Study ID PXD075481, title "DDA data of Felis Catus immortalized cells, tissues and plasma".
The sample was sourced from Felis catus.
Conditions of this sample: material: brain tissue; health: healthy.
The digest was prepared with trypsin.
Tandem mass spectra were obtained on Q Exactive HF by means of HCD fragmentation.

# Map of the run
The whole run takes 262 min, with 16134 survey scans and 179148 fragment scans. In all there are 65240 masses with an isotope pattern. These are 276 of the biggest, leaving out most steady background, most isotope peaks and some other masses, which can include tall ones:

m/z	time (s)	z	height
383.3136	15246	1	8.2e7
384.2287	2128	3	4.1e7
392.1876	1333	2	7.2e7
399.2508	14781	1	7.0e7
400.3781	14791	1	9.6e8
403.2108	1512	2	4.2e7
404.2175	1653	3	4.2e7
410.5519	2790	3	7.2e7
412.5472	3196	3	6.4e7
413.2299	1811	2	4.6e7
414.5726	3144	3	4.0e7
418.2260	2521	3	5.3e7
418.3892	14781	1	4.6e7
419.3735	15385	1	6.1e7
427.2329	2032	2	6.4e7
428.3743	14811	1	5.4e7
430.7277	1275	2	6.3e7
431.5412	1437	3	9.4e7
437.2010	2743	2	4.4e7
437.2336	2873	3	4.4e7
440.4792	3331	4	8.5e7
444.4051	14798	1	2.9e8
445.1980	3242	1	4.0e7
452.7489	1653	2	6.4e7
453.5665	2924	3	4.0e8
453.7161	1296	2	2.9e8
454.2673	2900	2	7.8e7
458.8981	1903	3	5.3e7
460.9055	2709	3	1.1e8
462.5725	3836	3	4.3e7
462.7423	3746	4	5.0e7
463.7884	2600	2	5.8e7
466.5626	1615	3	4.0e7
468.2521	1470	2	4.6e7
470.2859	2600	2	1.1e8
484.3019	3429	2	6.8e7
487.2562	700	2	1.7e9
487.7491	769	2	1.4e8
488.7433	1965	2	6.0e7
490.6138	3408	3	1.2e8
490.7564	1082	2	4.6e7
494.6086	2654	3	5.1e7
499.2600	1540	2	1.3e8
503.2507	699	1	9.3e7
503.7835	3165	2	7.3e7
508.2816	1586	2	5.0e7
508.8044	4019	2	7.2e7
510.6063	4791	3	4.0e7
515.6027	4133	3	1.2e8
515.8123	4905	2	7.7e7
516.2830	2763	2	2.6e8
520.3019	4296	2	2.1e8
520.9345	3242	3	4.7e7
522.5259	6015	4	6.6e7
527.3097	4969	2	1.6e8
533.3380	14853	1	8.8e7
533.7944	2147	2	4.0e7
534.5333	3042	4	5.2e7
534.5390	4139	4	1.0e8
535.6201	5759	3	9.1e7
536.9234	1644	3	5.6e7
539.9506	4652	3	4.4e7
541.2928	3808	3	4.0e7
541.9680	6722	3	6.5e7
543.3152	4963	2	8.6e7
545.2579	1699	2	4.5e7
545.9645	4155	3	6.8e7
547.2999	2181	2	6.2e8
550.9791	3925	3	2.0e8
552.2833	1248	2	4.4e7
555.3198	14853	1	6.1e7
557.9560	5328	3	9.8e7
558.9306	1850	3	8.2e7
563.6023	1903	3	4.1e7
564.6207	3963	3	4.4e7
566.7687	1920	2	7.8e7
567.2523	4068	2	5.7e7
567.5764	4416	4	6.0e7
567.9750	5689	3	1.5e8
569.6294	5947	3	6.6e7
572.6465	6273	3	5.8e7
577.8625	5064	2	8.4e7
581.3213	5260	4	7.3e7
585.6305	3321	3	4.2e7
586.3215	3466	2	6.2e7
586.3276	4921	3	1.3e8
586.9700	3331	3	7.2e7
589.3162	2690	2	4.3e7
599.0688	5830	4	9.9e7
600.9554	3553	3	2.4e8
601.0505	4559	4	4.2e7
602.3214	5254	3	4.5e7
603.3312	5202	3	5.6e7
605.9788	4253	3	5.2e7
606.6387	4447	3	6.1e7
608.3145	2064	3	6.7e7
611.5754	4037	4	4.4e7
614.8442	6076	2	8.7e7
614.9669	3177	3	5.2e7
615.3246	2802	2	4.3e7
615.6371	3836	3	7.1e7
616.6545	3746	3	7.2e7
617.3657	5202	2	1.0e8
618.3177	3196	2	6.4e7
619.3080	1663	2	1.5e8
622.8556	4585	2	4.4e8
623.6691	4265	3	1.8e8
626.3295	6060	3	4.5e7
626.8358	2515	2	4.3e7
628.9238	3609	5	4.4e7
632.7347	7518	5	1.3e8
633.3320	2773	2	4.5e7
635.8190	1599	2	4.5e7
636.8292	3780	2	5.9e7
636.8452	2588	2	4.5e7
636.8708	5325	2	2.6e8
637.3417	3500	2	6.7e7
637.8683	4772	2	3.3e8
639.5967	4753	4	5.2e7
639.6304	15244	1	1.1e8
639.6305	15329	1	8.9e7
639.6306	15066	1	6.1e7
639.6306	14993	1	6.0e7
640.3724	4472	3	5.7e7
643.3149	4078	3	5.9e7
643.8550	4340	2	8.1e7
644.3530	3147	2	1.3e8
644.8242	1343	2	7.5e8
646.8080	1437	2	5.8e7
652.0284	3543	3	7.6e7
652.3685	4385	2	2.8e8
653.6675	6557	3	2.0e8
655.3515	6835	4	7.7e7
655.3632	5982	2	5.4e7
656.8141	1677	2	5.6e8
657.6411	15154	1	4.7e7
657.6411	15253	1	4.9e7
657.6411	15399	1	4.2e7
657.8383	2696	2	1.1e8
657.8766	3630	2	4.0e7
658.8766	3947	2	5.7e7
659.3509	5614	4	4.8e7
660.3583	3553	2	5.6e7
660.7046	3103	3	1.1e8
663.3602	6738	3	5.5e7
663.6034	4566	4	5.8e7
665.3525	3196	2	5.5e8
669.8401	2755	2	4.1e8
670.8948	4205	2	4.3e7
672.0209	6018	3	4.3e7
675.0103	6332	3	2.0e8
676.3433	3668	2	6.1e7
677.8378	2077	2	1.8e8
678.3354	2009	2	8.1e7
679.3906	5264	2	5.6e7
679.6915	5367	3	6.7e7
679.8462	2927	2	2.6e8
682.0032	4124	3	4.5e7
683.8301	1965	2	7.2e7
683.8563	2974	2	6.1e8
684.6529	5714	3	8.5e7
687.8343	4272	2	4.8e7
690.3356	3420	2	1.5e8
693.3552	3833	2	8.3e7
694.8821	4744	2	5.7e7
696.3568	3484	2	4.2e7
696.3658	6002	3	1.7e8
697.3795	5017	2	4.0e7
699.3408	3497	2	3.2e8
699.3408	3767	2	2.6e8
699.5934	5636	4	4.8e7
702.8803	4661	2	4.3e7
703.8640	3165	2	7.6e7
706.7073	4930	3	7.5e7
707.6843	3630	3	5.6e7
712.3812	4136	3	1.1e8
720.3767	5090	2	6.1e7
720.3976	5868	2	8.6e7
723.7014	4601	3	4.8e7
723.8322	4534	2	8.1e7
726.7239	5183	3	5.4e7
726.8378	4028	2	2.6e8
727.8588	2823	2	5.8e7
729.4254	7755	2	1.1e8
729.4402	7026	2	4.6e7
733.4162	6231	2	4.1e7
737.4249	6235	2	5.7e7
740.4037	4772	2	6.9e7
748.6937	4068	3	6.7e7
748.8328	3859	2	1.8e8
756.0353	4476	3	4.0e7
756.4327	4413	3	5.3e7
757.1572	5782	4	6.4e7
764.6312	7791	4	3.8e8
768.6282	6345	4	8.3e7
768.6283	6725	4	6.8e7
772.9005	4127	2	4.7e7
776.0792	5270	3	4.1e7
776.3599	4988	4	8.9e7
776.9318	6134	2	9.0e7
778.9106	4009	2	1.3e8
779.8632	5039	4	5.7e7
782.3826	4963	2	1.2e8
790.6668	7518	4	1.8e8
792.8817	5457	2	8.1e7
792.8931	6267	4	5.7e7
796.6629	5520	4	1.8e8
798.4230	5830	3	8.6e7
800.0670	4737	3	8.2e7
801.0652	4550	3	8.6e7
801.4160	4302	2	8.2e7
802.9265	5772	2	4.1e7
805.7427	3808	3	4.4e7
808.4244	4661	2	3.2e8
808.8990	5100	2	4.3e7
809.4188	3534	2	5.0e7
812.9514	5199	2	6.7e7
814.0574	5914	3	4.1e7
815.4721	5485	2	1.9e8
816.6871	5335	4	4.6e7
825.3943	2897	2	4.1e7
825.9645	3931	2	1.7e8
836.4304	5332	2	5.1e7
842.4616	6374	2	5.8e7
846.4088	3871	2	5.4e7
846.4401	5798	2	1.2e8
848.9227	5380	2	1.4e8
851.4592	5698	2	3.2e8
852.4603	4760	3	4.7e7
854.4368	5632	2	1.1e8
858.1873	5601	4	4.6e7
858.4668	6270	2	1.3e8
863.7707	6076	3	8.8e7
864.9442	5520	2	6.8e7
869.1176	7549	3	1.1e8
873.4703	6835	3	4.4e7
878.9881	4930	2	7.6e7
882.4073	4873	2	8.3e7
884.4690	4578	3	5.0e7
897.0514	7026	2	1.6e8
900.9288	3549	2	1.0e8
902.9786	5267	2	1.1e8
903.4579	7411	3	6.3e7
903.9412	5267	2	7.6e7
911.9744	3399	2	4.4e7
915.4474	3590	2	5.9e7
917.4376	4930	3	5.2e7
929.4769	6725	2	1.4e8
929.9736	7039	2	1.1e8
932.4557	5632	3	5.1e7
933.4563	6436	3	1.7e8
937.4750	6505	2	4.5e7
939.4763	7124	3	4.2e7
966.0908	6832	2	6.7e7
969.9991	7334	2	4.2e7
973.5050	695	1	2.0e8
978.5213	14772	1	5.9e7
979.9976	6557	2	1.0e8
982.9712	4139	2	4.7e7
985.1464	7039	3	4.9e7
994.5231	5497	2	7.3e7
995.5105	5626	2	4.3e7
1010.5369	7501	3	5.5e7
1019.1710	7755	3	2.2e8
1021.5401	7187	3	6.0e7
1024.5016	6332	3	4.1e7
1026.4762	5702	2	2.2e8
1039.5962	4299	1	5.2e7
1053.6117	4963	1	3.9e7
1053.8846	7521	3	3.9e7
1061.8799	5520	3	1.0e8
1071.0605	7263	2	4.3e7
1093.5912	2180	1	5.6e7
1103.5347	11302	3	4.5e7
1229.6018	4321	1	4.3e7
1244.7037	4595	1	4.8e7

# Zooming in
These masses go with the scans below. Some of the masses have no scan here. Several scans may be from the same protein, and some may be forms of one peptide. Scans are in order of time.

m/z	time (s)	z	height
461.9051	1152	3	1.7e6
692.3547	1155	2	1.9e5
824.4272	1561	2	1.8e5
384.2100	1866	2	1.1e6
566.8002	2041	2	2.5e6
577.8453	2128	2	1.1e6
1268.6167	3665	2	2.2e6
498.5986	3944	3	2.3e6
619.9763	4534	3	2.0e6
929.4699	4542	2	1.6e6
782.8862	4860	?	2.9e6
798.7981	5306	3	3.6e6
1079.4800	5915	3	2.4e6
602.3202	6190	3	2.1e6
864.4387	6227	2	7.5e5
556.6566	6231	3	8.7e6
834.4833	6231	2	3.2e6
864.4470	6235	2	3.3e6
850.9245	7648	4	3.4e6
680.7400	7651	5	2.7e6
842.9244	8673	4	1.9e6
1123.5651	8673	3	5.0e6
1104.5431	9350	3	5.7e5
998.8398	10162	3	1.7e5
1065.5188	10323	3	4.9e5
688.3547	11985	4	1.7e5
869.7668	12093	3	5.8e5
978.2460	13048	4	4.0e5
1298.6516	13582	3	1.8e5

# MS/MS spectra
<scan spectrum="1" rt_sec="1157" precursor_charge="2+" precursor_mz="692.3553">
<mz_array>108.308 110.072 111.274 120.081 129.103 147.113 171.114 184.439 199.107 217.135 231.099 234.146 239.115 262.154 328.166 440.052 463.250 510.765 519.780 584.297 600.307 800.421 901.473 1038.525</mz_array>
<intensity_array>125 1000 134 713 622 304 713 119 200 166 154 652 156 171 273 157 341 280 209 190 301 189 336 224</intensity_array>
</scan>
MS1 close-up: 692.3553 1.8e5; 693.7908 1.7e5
Ions assigned:
y1 +K	147.11
y2 +S	234.15
y5 +AGT	463.25
y6 +H	600.31
y8 +SL	800.42
y9 +T	901.47
y10 +H	1038.53
y10++	519.78
b2 +TP	199.11
y1-H2O	129.10
y10-H2O++	510.77
y11-H2O++	584.30
b3-H2O	328.17
a2	171.11
int. HT	239.12
imm. H	110.07
imm. F	120.08
Top candidate: TPFHTSLHAGTSK [near certain]
Source protein: HP domain-containing protein (DMTN, A0ABI7Z725)

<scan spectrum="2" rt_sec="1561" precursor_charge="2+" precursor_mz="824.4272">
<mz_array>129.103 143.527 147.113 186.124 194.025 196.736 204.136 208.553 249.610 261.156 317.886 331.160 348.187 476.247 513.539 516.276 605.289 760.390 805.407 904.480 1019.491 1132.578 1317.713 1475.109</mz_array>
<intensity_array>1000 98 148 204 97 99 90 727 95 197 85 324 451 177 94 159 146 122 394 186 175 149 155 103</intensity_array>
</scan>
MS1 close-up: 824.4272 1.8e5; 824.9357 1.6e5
Ions assigned:
y1 +K	147.11
y2 +G	204.14
y3 +G	261.16
y4 +S	348.19
y6 +GA	476.25
y7 +E	605.29
y9 +SI	805.41
y10 +V	904.48
y11 +D	1019.49
y12 +I	1132.58
y14 +GK	1317.71
y16++ +SD	760.39
b3 +KSD	331.16
b5 +GK	516.28
y1-H2O	129.10
y2-H2O	186.12
Top candidate: KSDGKIDVSIEGASGGK [near certain]
Source protein: Dihydrolipoyl dehydrogenase (DLD, A0ABI7X6D9)

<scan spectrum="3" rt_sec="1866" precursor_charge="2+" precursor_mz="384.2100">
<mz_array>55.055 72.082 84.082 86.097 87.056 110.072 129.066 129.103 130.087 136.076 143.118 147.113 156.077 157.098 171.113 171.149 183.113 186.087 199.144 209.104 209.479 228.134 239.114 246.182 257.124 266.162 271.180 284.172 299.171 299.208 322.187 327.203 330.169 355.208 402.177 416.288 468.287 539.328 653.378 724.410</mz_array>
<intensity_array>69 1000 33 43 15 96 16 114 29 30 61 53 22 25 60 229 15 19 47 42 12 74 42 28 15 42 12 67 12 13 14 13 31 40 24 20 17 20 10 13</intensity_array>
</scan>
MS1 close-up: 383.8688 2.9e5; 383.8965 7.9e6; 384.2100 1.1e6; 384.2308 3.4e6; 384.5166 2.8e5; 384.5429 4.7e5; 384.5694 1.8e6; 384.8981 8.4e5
Ions assigned:
y1 +K	147.11
y2 +H	284.17
y3 +A	355.21
y6 +AAR	653.38
b3 +GGA	186.09
b4 +A	257.12
y1-H2O	129.10
y1-NH3	130.09
y2-H2O	266.16
b4-H2O	239.11
a2	87.06
imm. K-NH3	84.08
imm. H	110.07
Top candidate: GGAARAHK [very likely]
Source protein: Ankyrin repeat and LEM domain containing 1 (ANKLE1, A0ABI8A5K6)

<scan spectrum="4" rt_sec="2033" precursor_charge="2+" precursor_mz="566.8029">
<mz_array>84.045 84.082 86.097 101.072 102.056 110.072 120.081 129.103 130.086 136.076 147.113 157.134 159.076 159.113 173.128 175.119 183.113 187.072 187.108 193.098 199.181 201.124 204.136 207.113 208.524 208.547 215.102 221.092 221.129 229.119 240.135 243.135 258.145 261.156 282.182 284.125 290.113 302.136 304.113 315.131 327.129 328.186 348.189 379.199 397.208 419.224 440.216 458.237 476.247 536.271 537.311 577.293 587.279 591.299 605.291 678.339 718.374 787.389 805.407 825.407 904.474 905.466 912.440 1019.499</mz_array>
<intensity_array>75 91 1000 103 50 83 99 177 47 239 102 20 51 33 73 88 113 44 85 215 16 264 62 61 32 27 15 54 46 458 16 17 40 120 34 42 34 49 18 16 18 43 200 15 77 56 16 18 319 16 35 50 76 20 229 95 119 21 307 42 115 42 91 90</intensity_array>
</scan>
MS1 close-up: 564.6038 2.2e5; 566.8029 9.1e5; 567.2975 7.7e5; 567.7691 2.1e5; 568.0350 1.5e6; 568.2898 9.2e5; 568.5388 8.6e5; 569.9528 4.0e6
Relative to scan 2, this peptide measures about 515.25 Da lighter. The peaks in common include scan 2's y2, y3, y4, y6, y7, y9, y10 and y11.
Ions assigned:
y1 +K	147.11
y2 +G	204.14
y3 +G	261.16
y4 +S	348.19
y5 +A	419.22
y6 +G	476.25
y7 +E	605.29
y8 +I	718.37
y9 +S	805.41
y10 +V	904.47
y11 +D	1019.50
b2 +ID	229.12
b3 +V	328.19
y1-H2O	129.10
y1-NH3	130.09
y2-NH3	187.11
y6-H2O	458.24
y7-H2O	587.28
y9-H2O	787.39
b4-H2O	397.21
a2	201.12
int. AS	159.08
int. EG	187.07
int. DV	215.10
int. IE	243.14
int. DVS-H2O	284.13
int. DVS	302.14
imm. E-H2O	84.05
imm. K-NH3	84.08
imm. L/I	86.10
imm. E	102.06
Top candidate: IDVSIEGASGGK [near certain]
Source protein: Dihydrolipoyl dehydrogenase (DLD, A0ABI7X6D9)
Probably co-isolated: GYSFTTTAER (2+), giving y1 175.12, b2 221.09, y5 577.29, y6 678.34, y7 825.41, y8 912.44

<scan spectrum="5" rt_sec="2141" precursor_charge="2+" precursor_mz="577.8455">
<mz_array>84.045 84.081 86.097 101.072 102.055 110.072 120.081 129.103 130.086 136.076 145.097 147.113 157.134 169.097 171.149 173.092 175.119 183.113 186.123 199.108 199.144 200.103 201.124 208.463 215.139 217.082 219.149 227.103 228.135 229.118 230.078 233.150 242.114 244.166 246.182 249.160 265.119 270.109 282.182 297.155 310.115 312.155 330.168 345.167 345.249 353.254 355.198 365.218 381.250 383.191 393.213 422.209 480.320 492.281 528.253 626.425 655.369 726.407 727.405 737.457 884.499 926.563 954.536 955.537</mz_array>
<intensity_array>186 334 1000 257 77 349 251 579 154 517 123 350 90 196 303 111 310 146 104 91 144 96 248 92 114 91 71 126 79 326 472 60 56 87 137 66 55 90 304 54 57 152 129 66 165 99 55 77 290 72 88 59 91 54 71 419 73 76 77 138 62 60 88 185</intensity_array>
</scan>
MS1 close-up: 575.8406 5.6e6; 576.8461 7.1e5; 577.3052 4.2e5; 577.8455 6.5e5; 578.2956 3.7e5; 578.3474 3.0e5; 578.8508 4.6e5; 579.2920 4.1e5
Ions assigned:
y1 +K	147.11
y2 +V	246.18
y3 +V	345.25
y6 +PAI	626.43
y9 +TAQ	926.56
b2 +LD	229.12
b3 +T	330.17
y1-H2O	129.10
y1-NH3	130.09
y7-NH3	737.46
b3-H2O	312.16
b4-H2O	383.19
a2	201.12
int. PAI	282.18
int. AQP	297.16
int. PAIV	381.25
int. PAIVV	480.32
imm. Q-NH3	84.05
imm. K-NH3	84.08
imm. L/I	86.10
imm. Q	101.07
Top candidate: LDTAQPAIVVK [near certain]
Source protein: F-box protein 2 (FBXO2, A0ABI8ALC5)

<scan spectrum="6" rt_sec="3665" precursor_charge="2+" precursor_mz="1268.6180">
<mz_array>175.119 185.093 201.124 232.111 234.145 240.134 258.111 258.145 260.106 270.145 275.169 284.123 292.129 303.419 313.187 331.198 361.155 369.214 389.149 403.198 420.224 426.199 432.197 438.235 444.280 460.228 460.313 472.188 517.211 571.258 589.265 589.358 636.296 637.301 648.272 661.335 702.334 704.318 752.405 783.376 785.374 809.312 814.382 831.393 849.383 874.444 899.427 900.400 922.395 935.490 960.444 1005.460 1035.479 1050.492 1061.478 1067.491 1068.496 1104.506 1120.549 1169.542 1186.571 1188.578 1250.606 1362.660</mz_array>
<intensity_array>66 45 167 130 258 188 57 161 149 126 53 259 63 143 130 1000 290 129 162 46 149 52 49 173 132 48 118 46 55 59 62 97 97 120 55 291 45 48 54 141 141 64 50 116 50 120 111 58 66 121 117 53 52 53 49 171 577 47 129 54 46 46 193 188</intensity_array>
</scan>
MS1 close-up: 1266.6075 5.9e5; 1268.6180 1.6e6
Ions assigned:
y2 +SK	234.15
y3 +P	331.20
y4 +I	444.28
y6 +GC(cam)	661.34
y8 +NV	874.44
y13	1362.66
b2 +TV	201.12
b3 +C(cam)	361.16
b4 +V	460.23
b5 +E	589.27
b7 +KN	831.39
b8 +E	960.44
y3-H2O	313.19
b5-H2O	571.26
b7-NH3	814.38
b12-NH3++	636.30
int. C(cam)VE	389.15
Top candidate: TVC(cam)VEKNETLGGTC(cam)LNVGC(cam)IPSK [near certain]
Source protein: Dihydrolipoyl dehydrogenase (DLD, A0ABI7X6D9)

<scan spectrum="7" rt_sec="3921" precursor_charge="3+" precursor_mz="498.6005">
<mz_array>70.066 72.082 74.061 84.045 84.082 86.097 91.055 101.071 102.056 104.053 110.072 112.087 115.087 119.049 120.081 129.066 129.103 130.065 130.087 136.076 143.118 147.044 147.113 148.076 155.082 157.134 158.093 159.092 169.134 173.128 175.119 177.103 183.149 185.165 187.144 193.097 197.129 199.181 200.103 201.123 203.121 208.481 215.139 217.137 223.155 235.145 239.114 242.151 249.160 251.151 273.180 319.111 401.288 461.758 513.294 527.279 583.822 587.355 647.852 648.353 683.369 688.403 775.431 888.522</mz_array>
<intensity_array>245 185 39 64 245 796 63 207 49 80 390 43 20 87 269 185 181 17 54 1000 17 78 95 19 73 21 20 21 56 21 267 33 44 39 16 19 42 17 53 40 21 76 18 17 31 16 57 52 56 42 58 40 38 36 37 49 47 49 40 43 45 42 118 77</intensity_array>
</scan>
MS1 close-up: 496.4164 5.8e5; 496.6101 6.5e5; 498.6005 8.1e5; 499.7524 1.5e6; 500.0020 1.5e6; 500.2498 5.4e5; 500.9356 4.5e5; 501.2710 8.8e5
Ions assigned:
y1 +R	175.12
y4++ +ITR	273.18
y7++ +VYD	461.76
y8++ +M	527.28
y9++ +L	583.82
y11++ +GA	647.85
y12++ +A	683.37
b2 +GA	129.07
b3 +A	200.10
y1-NH3	158.09
b4-H2O	239.11
a2	101.07
int. IT-CO	187.14
int. IT-H2O	197.13
int. IT	215.14
int. GAL	242.15
imm. V	72.08
imm. T	74.06
imm. L/I	86.10
imm. M	104.05
imm. R-NH3	112.09
imm. Y	136.08
y11++ isotope	648.35
Top candidate: GAAGALMVYDITRR [near certain]
Source protein: Ras-related protein Rab-14 (A0ABI7X389)

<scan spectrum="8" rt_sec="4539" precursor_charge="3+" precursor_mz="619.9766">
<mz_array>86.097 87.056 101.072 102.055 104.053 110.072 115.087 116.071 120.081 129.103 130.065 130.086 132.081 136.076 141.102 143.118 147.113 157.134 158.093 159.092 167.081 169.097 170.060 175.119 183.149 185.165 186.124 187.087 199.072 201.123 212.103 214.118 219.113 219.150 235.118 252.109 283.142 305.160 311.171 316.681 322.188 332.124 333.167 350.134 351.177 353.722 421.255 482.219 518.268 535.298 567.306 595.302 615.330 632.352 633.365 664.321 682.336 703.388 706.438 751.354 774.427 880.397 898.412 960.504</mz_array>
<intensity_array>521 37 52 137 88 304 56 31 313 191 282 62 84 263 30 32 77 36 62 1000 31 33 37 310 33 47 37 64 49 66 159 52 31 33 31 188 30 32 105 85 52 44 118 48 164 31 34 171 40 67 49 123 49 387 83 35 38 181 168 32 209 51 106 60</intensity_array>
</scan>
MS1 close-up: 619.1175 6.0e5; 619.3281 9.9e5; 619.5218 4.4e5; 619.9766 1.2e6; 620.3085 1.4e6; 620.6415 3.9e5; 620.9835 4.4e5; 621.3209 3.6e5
Ions assigned:
y1 +R	175.12
y2 +F	322.19
y3 +V	421.26
y4 +N	535.30
y5 +P	632.35
y5++	316.68
y6 +A	703.39
y7 +A	774.43
y8 +W	960.50
b2 +HN	252.11
b3 +V	351.18
b4 +M	482.22
b5 +I	595.30
b6 +S	682.34
b8 +SE	898.41
y1-NH3	158.09
y2-NH3	305.16
y4-NH3	518.27
y5-NH3	615.33
b3-H2O	333.17
b6-H2O	664.32
b7-H2O	751.35
b8-H2O	880.40
a5	567.31
int. AP-CO	141.10
int. AP	169.10
int. NV-CO	186.12
int. IS	201.12
int. PN	212.10
int. NV	214.12
int. APN	283.14
int. PNV	311.17
imm. L/I	86.10
imm. N	87.06
imm. E	102.06
imm. M	104.05
imm. H	110.07
imm. F	120.08
imm. W	159.09
Top candidate: HNVMISSEWAAPNVFR [near certain]
Source protein: Methanethiol oxidase (SELENBP1, A0ABI7Z859)

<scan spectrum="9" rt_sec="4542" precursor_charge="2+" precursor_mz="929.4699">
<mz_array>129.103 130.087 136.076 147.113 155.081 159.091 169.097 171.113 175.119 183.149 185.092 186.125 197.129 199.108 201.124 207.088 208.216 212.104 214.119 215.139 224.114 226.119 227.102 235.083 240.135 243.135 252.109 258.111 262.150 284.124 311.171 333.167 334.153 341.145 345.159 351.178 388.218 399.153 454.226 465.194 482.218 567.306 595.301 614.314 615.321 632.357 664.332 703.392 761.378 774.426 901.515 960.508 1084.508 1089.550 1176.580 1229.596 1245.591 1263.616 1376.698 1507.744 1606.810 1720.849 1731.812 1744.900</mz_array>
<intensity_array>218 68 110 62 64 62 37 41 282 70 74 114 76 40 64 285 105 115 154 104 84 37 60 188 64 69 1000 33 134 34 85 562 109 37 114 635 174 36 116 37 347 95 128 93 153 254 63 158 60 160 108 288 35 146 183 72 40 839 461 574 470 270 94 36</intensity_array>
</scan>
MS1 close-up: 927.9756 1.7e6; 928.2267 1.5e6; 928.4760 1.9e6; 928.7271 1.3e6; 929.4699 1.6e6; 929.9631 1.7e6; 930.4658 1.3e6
Same neutral mass as scan 8, in a different charge state and at about the same time. The peaks in common include that scan's b3, b4, b5, y1, y5, y6, y7 and y8.
Ions assigned:
y1 +R	175.12
y5	632.36
y6 +A	703.39
y7 +A	774.43
y8 +W	960.51
y9 +E	1089.55
y10 +S	1176.58
y11 +S	1263.62
y12 +I	1376.70
y13 +M	1507.74
y14 +V	1606.81
y15 +N	1720.85
b2 +HN	252.11
b3 +V	351.18
b4 +M	482.22
b5 +I	595.30
y5-NH3	615.32
b2-NH3	235.08
b3-H2O	333.17
b3-NH3	334.15
b4-NH3	465.19
a2	224.11
a4	454.23
a5	567.31
int. AP	169.10
int. NV-CO	186.13
int. IS	201.12
int. PN	212.10
int. NV	214.12
int. AAP	240.14
int. PNV	311.17
int. NVM	345.16
imm. W	159.09
Top candidate: HNVMISSEWAAPNVFR [near certain]
Source protein: Methanethiol oxidase (SELENBP1, A0ABI7Z859)

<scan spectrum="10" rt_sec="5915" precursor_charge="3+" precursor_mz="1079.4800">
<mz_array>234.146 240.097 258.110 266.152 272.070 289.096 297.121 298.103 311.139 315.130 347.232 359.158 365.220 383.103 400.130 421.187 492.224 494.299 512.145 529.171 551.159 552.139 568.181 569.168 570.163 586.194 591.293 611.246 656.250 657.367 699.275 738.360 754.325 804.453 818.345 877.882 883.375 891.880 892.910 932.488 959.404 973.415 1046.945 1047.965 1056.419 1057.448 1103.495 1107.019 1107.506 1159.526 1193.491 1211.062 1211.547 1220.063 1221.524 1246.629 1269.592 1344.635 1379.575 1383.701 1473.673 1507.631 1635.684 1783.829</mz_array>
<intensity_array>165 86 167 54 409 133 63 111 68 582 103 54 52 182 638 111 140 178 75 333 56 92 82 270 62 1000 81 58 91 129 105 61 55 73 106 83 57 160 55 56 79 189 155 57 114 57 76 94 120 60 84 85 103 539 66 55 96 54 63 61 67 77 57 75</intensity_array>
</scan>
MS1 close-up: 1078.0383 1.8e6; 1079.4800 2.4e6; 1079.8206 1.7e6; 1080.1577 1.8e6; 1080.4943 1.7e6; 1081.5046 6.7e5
Ions assigned:
y2 +SK	234.15
y3 +L	347.23
y4 +F	494.30
y5 +Y	657.37
y7 +QF	932.49
y9 +WQ	1246.63
y10 +H	1383.70
y13 +ERD	1783.83
y18++	1107.02
y20++ +PE	1220.06
y21++ +V	1269.59
b2 +C(cam)Q	289.10
b3 +Q(-nh3)	400.13
b4 +E	529.17
b5 +G	586.19
b6 +L	699.28
y20-H2O++	1211.06
y20-NH3++	1211.55
b2-NH3	272.07
b3-NH3	383.10
b4-NH3	512.15
b5-H2O	568.18
b5-NH3	569.17
int. QQ(-nh3)	240.10
int. GAE	258.11
int. Q(-nh3)EG	298.10
int. FY	311.14
int. EGGA	315.13
Top candidate: C(cam)QQ(-nh3)EGLVPEGGAEDERDHWQQFYFLSK [likely]; else C(cam)Q(-nh3)QEGLVPEGGAEDERDHWQQFYFLSK [long shot]
Too few site-determining ions to place the modification firmly.
Source protein: F-box protein 2 (FBXO2, A0ABI8ALC5), if the peptide is right

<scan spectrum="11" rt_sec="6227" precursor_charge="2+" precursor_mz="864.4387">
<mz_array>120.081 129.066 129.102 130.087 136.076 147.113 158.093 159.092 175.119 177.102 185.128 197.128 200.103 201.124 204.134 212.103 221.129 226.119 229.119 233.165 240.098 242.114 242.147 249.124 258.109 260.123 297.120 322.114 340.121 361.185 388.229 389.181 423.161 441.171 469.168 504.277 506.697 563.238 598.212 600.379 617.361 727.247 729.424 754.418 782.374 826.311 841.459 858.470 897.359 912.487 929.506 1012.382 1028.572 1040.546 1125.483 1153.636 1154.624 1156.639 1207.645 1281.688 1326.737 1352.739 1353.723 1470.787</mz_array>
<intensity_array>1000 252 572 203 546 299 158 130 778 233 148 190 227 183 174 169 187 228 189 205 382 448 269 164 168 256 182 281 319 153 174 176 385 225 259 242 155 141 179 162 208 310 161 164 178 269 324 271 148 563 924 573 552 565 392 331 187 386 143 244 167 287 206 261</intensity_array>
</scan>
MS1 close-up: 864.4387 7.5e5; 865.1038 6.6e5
Ions assigned:
y1 +R	175.12
y4 +AAA	388.23
y6 +LV	600.38
y7 +E	729.42
y8 +E	858.47
y9 +A	929.51
y10 +V	1028.57
y11 +Q	1156.64
y13 +GL	1326.74
y15 +GS	1470.79
b2 +EQ	258.11
y1-NH3	158.09
y9-NH3	912.49
b2-H2O	240.10
b3-H2O	297.12
b5-H2O	441.17
b8-NH3	782.37
Top candidate: EQGSGLQVAEELVAAAR [near certain]
Source protein: PPM-type phosphatase domain-containing protein (PPM1F, A0ABI8A8B7)

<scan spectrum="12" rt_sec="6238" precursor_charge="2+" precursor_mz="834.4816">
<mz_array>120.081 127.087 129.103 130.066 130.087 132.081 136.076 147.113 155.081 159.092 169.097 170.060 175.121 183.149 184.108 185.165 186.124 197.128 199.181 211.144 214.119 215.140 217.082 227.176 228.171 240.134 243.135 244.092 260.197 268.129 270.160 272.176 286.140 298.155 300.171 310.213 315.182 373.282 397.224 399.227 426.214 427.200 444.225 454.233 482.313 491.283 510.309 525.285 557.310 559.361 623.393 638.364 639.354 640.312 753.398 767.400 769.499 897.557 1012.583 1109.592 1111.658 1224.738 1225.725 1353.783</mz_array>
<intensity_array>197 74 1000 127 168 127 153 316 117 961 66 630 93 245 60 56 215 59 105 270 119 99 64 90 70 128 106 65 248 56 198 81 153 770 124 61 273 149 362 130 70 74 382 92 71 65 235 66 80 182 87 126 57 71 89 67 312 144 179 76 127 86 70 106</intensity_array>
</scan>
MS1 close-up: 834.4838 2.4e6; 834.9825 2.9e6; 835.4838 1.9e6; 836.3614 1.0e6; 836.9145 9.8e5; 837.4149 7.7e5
Ions assigned:
y1 +K	147.11
y2 +L	260.20
y3 +L	373.28
y4 +W	559.36
y6 +PL	769.50
y8 +GA	897.56
y9 +D	1012.58
y10 +V	1111.66
y11 +L	1224.74
y12 +E	1353.78
b2 +WK	315.18
b3 +E	444.23
b4 +L	557.31
b10	1109.59
y1-H2O	129.10
y1-NH3	130.09
b2-NH3	298.16
b3-H2O	426.21
b3-NH3	427.20
b5-H2O	638.36
b5-NH3	639.35
b6-H2O	753.40
int. AP	169.10
int. PL-CO	183.15
int. LL-CO	199.18
int. PL	211.14
int. EL-CO	215.14
int. LL	227.18
int. EL	243.14
int. DGA	244.09
int. LW-CO	272.18
int. LW	300.17
int. PLW	397.22
int. PLWL	510.31
int. PLWLL	623.39
imm. W	159.09
Top candidate: WKELVDGAPLWLLK [near certain]
Source protein: F-box protein 2 (FBXO2, A0ABI8ALC5)

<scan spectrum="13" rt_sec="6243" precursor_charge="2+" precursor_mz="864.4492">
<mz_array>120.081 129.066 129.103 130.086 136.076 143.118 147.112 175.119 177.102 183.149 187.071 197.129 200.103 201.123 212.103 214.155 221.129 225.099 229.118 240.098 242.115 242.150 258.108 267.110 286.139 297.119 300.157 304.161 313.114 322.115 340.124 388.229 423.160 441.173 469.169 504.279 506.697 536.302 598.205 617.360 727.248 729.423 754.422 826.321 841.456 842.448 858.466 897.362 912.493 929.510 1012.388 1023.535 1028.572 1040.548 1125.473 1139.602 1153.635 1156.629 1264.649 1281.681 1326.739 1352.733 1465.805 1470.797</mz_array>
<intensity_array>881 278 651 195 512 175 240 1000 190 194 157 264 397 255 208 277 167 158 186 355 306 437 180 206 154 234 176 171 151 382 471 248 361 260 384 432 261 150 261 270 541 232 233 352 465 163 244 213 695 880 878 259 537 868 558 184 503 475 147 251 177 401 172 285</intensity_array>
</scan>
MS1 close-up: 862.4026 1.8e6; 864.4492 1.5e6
Same precursor as scan 11 and at about the same time. Shared peaks include that scan's y4, y7, y8, y9, y10, y11, y13 and y15.
Ions assigned:
y1 +R	175.12
y4 +AAA	388.23
y7 +ELV	729.42
y8 +E	858.47
y9 +A	929.51
y10 +V	1028.57
y11 +Q	1156.63
y13 +GL	1326.74
y15 +GS	1470.80
b2 +EQ	258.11
y11-NH3	1139.60
b2-H2O	240.10
b3-H2O	297.12
b5-H2O	441.17
int. VAA	242.15
int. VAE	300.16
Top candidate: EQGSGLQVAEELVAAAR [near certain]
Source protein: PPM-type phosphatase domain-containing protein (PPM1F, A0ABI8A8B7)

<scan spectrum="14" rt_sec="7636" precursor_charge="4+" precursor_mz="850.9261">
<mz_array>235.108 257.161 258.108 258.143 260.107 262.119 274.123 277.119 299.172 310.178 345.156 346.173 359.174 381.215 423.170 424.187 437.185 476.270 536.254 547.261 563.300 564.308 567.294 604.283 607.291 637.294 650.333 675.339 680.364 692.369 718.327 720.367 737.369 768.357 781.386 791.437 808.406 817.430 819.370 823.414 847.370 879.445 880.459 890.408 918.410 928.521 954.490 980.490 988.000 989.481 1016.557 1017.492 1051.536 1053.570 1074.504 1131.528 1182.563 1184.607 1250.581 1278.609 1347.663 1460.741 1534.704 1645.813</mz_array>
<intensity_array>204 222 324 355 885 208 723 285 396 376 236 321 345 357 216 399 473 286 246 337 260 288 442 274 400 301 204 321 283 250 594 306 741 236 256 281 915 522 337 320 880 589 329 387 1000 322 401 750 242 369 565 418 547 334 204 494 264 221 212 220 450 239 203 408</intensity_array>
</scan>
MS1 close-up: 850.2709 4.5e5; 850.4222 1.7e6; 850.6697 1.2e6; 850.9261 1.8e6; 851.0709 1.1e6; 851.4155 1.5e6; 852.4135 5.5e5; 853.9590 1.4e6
Ions assigned:
y2 +YK	310.18
y3 +A	381.22
y4 +W	567.29
y5 +L	680.36
y6 +H	817.43
y7 +H	954.49
y8 +V	1053.57
y9 +M	1184.61
y10 +Y	1347.66
y11 +L	1460.74
y13 +GQ	1645.81
y13++	823.41
b4	547.26
b5 +G	604.28
b6 +N	718.33
b7 +E	847.37
b7++	424.19
b8 +A	918.41
b9 +V	1017.49
b10 +G	1074.50
b11 +G	1131.53
b12 +F	1278.61
a7	819.37
a8	890.41
a9	989.48
int. GGF	262.12
int. QIG	299.17
int. QLYM	536.25
Top candidate: FRQDGNEAVGGFFSQIGQLYMVHHLWAYK via the M+2 peak [likely]; else FRQDGNEAVGGFFSQ(deam)IGQLYMVHHLWAYK via the M+1 peak [long shot]; else FRQDGNEAVGGFFSQIGQ(deam)LYMVHHLWAYK via the M+1 peak [long shot]
Either deamidation, or the instrument picked a heavier isotope.
Source protein: NIPSNAP domain-containing protein (NIPSNAP2, A0ABI7XNY6)

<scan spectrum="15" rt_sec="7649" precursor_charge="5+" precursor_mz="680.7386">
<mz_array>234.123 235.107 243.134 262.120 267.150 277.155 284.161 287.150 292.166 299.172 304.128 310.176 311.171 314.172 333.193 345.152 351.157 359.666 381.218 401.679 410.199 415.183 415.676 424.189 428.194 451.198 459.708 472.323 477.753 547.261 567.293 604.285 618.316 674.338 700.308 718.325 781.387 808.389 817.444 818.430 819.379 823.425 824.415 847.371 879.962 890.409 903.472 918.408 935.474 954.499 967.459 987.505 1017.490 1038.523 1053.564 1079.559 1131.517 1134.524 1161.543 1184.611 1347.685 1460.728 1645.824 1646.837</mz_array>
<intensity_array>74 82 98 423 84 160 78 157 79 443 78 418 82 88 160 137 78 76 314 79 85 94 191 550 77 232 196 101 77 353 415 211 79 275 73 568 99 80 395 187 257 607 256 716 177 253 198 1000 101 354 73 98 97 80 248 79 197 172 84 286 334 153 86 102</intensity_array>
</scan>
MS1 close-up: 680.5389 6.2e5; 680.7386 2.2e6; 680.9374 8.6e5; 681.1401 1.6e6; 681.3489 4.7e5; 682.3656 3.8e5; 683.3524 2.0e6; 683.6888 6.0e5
Ions assigned:
y2 +YK	310.18
y3 +A	381.22
y4 +W	567.29
y6 +HL	817.44
y7 +H	954.50
y7++	477.75
y8 +V	1053.56
y9 +M	1184.61
y10 +Y	1347.69
y10++	674.34
y13 +GQL	1645.82
y13++	823.43
y14++ +I	879.96
y16++ +SQ	987.51
b4	547.26
b5 +G	604.29
b6 +N	718.33
b6++	359.67
b7 +E	847.37
b7++	424.19
b8 +A	918.41
b8++	459.71
b9 +V	1017.49
b11 +GG	1131.52
y2-H2O	292.17
y15-NH3++	935.47
b2-NH3	287.15
b6-H2O	700.31
b6-NH3++	351.16
b7-H2O++	415.18
b7-NH3++	415.68
b8-NH3++	451.20
a7	819.38
a8	890.41
int. FS	235.11
int. GGF	262.12
int. LY	277.16
int. QIG	299.17
y13 isotope	1646.84
Top candidate: FRQDGNEAVGGFFSQIGQLYMVHHLWAYK via the M+1 peak [near certain]
Source protein: NIPSNAP domain-containing protein (NIPSNAP2, A0ABI7XNY6)

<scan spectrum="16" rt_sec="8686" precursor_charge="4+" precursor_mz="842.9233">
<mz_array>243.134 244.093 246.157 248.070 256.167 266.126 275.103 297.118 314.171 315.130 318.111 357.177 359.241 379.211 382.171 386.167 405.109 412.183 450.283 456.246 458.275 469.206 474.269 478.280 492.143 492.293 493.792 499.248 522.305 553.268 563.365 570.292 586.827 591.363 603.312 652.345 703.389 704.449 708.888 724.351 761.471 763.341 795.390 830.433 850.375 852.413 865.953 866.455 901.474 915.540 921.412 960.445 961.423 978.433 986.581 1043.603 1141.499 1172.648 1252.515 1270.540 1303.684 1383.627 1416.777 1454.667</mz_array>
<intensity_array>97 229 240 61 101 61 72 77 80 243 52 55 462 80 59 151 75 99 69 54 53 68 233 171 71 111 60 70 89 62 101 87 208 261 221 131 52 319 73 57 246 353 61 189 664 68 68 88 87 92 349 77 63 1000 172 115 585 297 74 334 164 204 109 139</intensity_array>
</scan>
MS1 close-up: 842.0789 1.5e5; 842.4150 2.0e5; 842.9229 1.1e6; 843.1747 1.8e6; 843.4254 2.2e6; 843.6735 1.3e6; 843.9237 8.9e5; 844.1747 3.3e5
Ions assigned:
y2 +AR	246.16
y3 +I	359.24
y4 +D	474.27
y5 +E	603.31
y6 +C(cam)	763.34
y6++	382.17
y7 +S	850.38
y8 +A	921.41
y9 +G	978.43
y10 +Y	1141.50
y11 +E	1270.54
y12 +L	1383.63
y13 +A	1454.67
b5	478.28
b6 +I	591.36
b7 +L	704.45
b8 +G	761.47
b10 +PG	915.54
b10++	458.28
b11 +A	986.58
b11++	493.79
b12 +G	1043.60
b12++	522.31
b13 +E	1172.65
b13++	586.83
b14 +M	1303.68
b14++	652.35
b15 +I	1416.78
b15++	708.89
b17++ +NE	830.43
b18++ +A	865.95
b19++ +A	901.47
a5	450.28
a6	563.37
int. LE	243.13
int. NE	244.09
int. SC(cam)	248.07
int. AAL	256.17
int. GAH	266.13
int. NEA-H2O	297.12
int. ALE	314.17
int. NEA	315.13
int. GEM	318.11
int. INE	357.18
int. LGAH	379.21
int. NEAA	386.17
int. C(cam)ED	405.11
int. PGAGE	412.18
int. SC(cam)ED	492.14
b18++ isotope	866.46
Top candidate: VLGAHILGPGAGEMINEAALALEYGASC(cam)EDIAR [near certain]
Source protein: Dihydrolipoyl dehydrogenase (DLD, A0ABI7X6D9)

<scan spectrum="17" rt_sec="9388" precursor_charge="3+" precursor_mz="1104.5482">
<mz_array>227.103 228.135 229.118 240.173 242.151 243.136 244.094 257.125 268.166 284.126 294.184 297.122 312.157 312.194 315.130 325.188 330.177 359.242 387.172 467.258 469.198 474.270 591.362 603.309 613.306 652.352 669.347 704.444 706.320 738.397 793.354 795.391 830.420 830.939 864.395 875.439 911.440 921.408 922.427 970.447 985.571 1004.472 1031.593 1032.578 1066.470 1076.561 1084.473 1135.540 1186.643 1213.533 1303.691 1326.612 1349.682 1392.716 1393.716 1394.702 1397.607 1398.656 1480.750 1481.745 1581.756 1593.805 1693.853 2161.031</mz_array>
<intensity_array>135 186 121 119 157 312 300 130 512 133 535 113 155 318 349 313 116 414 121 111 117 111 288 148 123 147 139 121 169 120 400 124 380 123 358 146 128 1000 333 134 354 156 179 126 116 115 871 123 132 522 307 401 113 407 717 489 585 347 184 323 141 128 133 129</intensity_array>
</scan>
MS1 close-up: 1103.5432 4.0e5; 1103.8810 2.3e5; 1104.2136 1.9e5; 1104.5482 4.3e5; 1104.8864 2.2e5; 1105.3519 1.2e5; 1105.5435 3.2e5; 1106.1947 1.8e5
Compared with scan 16, the neutral mass is about 57.04 Da lighter. The peaks in common include that scan's b6, b7, b14, b14++, b17++, y3, y4 and y5. Moved by the same mass: that scan's y9 to 921.41, y10 to 1084.47, y12 to 1326.61.
Ions assigned:
y3 +IAR	359.24
y4 +D	474.27
y5 +E	603.31
y6 +C	706.32
y7 +S	793.35
y8 +A	864.40
y9 +G	921.41
y10 +Y	1084.47
y11 +E	1213.53
y12 +L	1326.61
y15 +ALA	1581.76
b6	591.36
b7 +L	704.44
b14	1303.69
b14++	652.35
b17++ +INE	830.42
y10-H2O	1066.47
int. LGA	242.15
int. LGP	268.17
int. NEA-H2O	297.12
int. NEA	315.13
int. LGPG	325.19
Top candidate: VLGAHILGPGAGEMINEAALALEYGASCEDIAR [very likely]
Source protein: Dihydrolipoyl dehydrogenase (DLD, A0ABI7X6D9)

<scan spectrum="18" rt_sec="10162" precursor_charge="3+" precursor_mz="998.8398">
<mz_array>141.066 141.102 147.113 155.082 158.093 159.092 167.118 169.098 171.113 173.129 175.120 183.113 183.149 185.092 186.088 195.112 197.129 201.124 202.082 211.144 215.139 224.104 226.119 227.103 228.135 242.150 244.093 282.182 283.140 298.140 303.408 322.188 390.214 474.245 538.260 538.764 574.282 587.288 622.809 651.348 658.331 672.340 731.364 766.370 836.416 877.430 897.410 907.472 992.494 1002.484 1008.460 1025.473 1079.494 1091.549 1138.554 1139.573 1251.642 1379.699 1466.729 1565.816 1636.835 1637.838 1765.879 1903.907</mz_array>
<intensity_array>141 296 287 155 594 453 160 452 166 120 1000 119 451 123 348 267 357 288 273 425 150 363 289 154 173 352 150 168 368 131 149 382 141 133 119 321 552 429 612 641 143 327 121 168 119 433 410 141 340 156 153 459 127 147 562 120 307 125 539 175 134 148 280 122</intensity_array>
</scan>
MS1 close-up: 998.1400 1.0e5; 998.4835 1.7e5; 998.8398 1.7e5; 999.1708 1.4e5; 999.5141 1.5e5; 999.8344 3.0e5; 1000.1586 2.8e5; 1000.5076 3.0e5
Ions assigned:
y1 +R	175.12
y2 +F	322.19
y3++ +E	226.12
y4 +S	538.26
y5 +L	651.35
y6 +D	766.37
y7 +M	897.41
y8 +Q	1025.47
y9 +L	1138.55
y10 +L	1251.64
y11 +Q	1379.70
y12 +S	1466.73
y13 +V	1565.82
y14 +A	1636.84
y15 +E	1765.88
b2 +NA	186.09
b3 +P	283.14
b8-NH3	731.36
a2	158.09
int. PLA	282.18
y14 isotope	1637.84
Top candidate: NAPPPLASC(cam)LAHEAVSQLLQMDLSEFR [near certain]
Source protein: PPM-type phosphatase domain-containing protein (PPM1F, A0ABI8A8B7)

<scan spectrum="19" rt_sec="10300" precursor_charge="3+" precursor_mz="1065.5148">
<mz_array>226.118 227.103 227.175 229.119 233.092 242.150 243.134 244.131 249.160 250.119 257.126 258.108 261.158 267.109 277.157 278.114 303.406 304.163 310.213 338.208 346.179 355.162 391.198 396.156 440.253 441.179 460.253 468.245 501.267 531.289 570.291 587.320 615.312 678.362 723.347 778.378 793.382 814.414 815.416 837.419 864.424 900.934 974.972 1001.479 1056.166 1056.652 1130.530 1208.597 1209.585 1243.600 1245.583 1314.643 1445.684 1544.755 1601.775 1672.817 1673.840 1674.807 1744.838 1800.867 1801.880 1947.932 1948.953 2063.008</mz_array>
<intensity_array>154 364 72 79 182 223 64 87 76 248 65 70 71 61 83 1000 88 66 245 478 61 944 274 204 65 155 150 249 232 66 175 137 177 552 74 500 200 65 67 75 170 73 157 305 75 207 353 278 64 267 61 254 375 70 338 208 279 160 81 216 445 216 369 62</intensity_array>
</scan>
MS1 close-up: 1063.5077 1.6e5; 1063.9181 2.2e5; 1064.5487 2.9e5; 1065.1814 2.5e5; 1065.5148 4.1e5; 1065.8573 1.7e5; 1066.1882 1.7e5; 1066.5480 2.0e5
Ions assigned: nothing assigned
Top candidate: no peptide assigned

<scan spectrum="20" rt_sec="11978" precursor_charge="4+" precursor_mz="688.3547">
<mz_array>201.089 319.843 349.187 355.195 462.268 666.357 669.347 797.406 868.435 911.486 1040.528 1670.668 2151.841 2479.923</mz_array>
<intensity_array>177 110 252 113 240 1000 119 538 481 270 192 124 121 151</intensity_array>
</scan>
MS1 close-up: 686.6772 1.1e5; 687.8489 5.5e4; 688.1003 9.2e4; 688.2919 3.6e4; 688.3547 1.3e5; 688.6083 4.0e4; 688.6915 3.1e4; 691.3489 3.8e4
Ions assigned:
y3 +SSR	349.19
y4 +L	462.27
y6 +GF	666.36
y7 +M	797.41
y8 +A	868.44
b4	355.20
b9	911.49
b10 +E	1040.53
int. AE	201.09
Top candidate: VPGTVLSQEEVEGELAELAMGFLSSR via the M+2 peak [very likely]
Source protein: PPM-type phosphatase domain-containing protein (PPM1F, A0ABI8A8B7)

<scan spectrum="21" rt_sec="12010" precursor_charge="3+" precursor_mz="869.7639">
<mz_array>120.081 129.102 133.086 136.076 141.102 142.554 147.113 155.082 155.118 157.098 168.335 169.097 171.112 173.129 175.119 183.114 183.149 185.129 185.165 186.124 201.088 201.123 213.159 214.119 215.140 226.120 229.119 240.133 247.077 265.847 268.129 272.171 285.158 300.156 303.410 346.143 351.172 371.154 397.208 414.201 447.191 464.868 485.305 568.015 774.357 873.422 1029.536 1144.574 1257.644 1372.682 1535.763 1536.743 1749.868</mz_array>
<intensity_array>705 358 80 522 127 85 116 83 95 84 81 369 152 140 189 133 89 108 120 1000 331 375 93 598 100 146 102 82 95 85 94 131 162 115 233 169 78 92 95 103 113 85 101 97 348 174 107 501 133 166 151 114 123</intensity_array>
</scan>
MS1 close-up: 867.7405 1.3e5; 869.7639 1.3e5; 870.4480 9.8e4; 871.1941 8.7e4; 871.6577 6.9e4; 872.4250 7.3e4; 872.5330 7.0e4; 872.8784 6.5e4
Ions assigned:
y1 +R	175.12
y3++ +FE	226.12
y6 +GHE	774.36
y7 +V	873.42
y10 +ASL	1144.57
y11 +I	1257.64
y12 +D	1372.68
y13 +Y	1535.76
y15 +DV	1749.87
b2 +NV	214.12
b3 +A	285.16
b4 +E	414.20
b3-NH3	268.13
a2	186.12
int. VG-CO	129.10
int. VG	157.10
int. VA	171.11
int. TV-CO	173.13
int. TV-H2O	183.11
int. IA	185.13
int. LV-CO	185.17
int. AE	201.09
int. TV	201.12
int. LV	213.16
int. LT	215.14
int. DI	229.12
int. MD	247.08
int. VAE	300.16
int. VMD	346.14
int. TVMD	447.19
imm. F	120.08
imm. Y	136.08
Top candidate: NVAELTVMDVYDIASLVGHEFER [near certain]
Source protein: RILP-like protein 1 (RILPL1, A0ABI7ZPG8)

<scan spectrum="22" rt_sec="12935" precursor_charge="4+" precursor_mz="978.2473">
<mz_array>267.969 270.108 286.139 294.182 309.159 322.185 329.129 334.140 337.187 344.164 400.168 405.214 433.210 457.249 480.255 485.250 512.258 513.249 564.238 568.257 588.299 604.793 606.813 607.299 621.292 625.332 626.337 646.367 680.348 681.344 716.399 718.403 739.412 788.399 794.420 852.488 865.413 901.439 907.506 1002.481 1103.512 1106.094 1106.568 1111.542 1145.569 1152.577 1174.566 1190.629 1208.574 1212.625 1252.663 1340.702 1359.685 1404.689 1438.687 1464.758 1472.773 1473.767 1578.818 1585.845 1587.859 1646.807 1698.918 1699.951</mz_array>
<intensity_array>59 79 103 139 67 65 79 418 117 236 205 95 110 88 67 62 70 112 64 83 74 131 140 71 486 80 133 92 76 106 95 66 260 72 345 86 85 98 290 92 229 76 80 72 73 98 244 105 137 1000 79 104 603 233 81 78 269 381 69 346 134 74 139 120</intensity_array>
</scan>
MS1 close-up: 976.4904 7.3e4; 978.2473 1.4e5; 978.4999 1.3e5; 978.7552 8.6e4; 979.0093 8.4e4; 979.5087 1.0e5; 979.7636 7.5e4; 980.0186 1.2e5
Ions assigned:
y2 +FK	294.18
y5 +PDD	621.29
y7 +LM	865.41
y7++	433.21
y10 +PVM(ox)	1208.57
y10++	604.79
y12 +PV	1404.69
y12-CH4SO	1340.70
b3-H2O	270.11
Top candidate: ASEPILSVLMWGVNHTINELSNVPVPVM(ox)LMPDDFK via the M+1 peak [long shot]; else ASEPILSVLMWGVNHTINELSN(deam)VPVPVM(ox)LMPDDFK [long shot]; else ASEPILSVLMWGVNHTIN(deam)ELSNVPVPVM(ox)LMPDDFK [long shot]; else ASEPILSVLMWGVN(deam)HTINELSNVPVPVM(ox)LMPDDFK [long shot]
Either deamidation, or the instrument picked a heavier isotope.
Source protein: PIPK domain-containing protein (PIP4K2B, A0ABI8AED8), if the peptide is right

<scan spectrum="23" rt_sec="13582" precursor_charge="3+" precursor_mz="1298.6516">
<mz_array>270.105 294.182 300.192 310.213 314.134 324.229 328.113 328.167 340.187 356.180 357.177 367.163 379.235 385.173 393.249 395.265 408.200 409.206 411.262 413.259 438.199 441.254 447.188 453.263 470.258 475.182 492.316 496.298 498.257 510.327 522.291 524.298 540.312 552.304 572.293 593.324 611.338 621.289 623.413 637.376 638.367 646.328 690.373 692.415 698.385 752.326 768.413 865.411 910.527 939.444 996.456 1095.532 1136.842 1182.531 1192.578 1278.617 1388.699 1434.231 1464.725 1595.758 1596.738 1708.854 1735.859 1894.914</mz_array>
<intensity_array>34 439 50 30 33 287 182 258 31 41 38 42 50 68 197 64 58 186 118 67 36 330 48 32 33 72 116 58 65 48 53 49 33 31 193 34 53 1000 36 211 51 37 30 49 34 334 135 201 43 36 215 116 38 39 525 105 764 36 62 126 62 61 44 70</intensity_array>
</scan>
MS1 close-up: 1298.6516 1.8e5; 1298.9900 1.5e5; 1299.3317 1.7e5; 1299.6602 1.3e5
Ions assigned:
y2 +FK	294.18
y3 +D	409.21
y5 +PD	621.29
y6 +M	752.33
y7 +L	865.41
y8 +M	996.46
y9 +V	1095.53
y10 +P	1192.58
y11++ +V	646.33
y12 +P	1388.70
b4	385.17
b5 +I	498.26
b6 +L	611.34
b9 +SVL	910.53
b4-H2O	367.16
b6-H2O	593.32
a4	357.18
int. LSV	300.19
int. SEP	314.13
int. PIL	324.23
int. PDD	328.11
int. PVM	328.17
int. EPI	340.19
int. VPVP	393.25
int. GVNH	408.20
int. PILS	411.26
int. PVML	441.25
int. PDDF	475.18
int. PILSV	510.33
int. PVMLM	572.29
int. PILSVL	623.41
int. PVPVML	637.38
Top candidate: ASEPILSVLMWGVNHTIN(deam)ELSNVPVPVMLMPDDFK [long shot]; else ASEPILSVLMWGVN(deam)HTINELSNVPVPVMLMPDDFK [long shot]; else ASEPILSVLMWGVNHTINELSN(deam)VPVPVMLMPDDFK [long shot]; else ASEPILSVLMWGVNHTINELSNVPVPVMLMPDDFK via the M+1 peak [long shot]
Either deamidation, or the instrument picked a heavier isotope.
Source protein: PIPK domain-containing protein (PIP4K2B, A0ABI8AED8)

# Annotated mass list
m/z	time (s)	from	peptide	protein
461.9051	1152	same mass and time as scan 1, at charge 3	TPFHTSLHAGTSK	DMTN
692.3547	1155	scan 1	TPFHTSLHAGTSK	DMTN
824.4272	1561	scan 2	KSDGKIDVSIEGASGGK	DLD
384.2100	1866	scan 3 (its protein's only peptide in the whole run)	GGAARAHK	ANKLE1 (rests on one peptide)
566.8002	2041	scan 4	IDVSIEGASGGK	DLD
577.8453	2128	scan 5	LDTAQPAIVVK	FBXO2
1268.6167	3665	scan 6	TVC(cam)VEKNETLGGTC(cam)LNVGC(cam)IPSK	DLD
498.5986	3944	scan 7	GAAGALMVYDITRR	Ras-related protein Rab-14 (A0ABI7X389)
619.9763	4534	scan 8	HNVMISSEWAAPNVFR	SELENBP1
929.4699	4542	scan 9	HNVMISSEWAAPNVFR	SELENBP1
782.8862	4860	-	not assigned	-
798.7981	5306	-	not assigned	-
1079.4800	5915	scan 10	C(cam)QQ(-nh3)EGLVPEGGAEDERDHWQQFYFLSK (uncertain)	FBXO2, if the peptide is right
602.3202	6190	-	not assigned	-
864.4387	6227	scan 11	EQGSGLQVAEELVAAAR	PPM1F
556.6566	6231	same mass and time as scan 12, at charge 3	WKELVDGAPLWLLK	FBXO2
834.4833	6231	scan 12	WKELVDGAPLWLLK	FBXO2
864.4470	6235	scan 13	EQGSGLQVAEELVAAAR	PPM1F
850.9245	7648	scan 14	FRQDGNEAVGGFFSQIGQLYMVHHLWAYK via the M+2 peak (uncertain)	NIPSNAP2
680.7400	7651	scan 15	FRQDGNEAVGGFFSQIGQLYMVHHLWAYK via the M+1 peak	NIPSNAP2
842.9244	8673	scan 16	VLGAHILGPGAGEMINEAALALEYGASC(cam)EDIAR	DLD
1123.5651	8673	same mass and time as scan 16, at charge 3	VLGAHILGPGAGEMINEAALALEYGASC(cam)EDIAR	DLD
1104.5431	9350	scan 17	VLGAHILGPGAGEMINEAALALEYGASCEDIAR	DLD
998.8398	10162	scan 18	NAPPPLASC(cam)LAHEAVSQLLQMDLSEFR	PPM1F
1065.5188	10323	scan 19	not assigned	-
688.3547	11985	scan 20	VPGTVLSQEEVEGELAELAMGFLSSR via the M+2 peak	PPM1F
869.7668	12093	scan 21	NVAELTVMDVYDIASLVGHEFER	RILPL1
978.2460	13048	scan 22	ASEPILSVLMWGVNHTINELSNVPVPVM(ox)LMPDDFK via the M+1 peak (only a guess)	PIP4K2B, if the peptide is right
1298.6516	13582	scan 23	ASEPILSVLMWGVNHTIN(deam)ELSNVPVPVMLMPDDFK (uncertain)	PIP4K2B

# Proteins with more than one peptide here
- Scans 2, 4, 6, 16 and 17: 4 peptides of Dihydrolipoyl dehydrogenase (DLD, A0ABI7X6D9). These scans cover residues 67-89, 284-300 and 450-482 of its 509 residues.
- Scans 5 and 12: 2 peptides of F-box protein 2 (FBXO2, A0ABI8ALC5). These scans cover residues 119-132 and 235-245 of its 336 residues. Scan 10 may belong here too.
- Scans 11, 13, 18 and 20: 3 peptides of PPM-type phosphatase domain-containing protein (PPM1F, A0ABI8A8B7). These scans cover residues 41-93 and 382-398 of its 445 residues.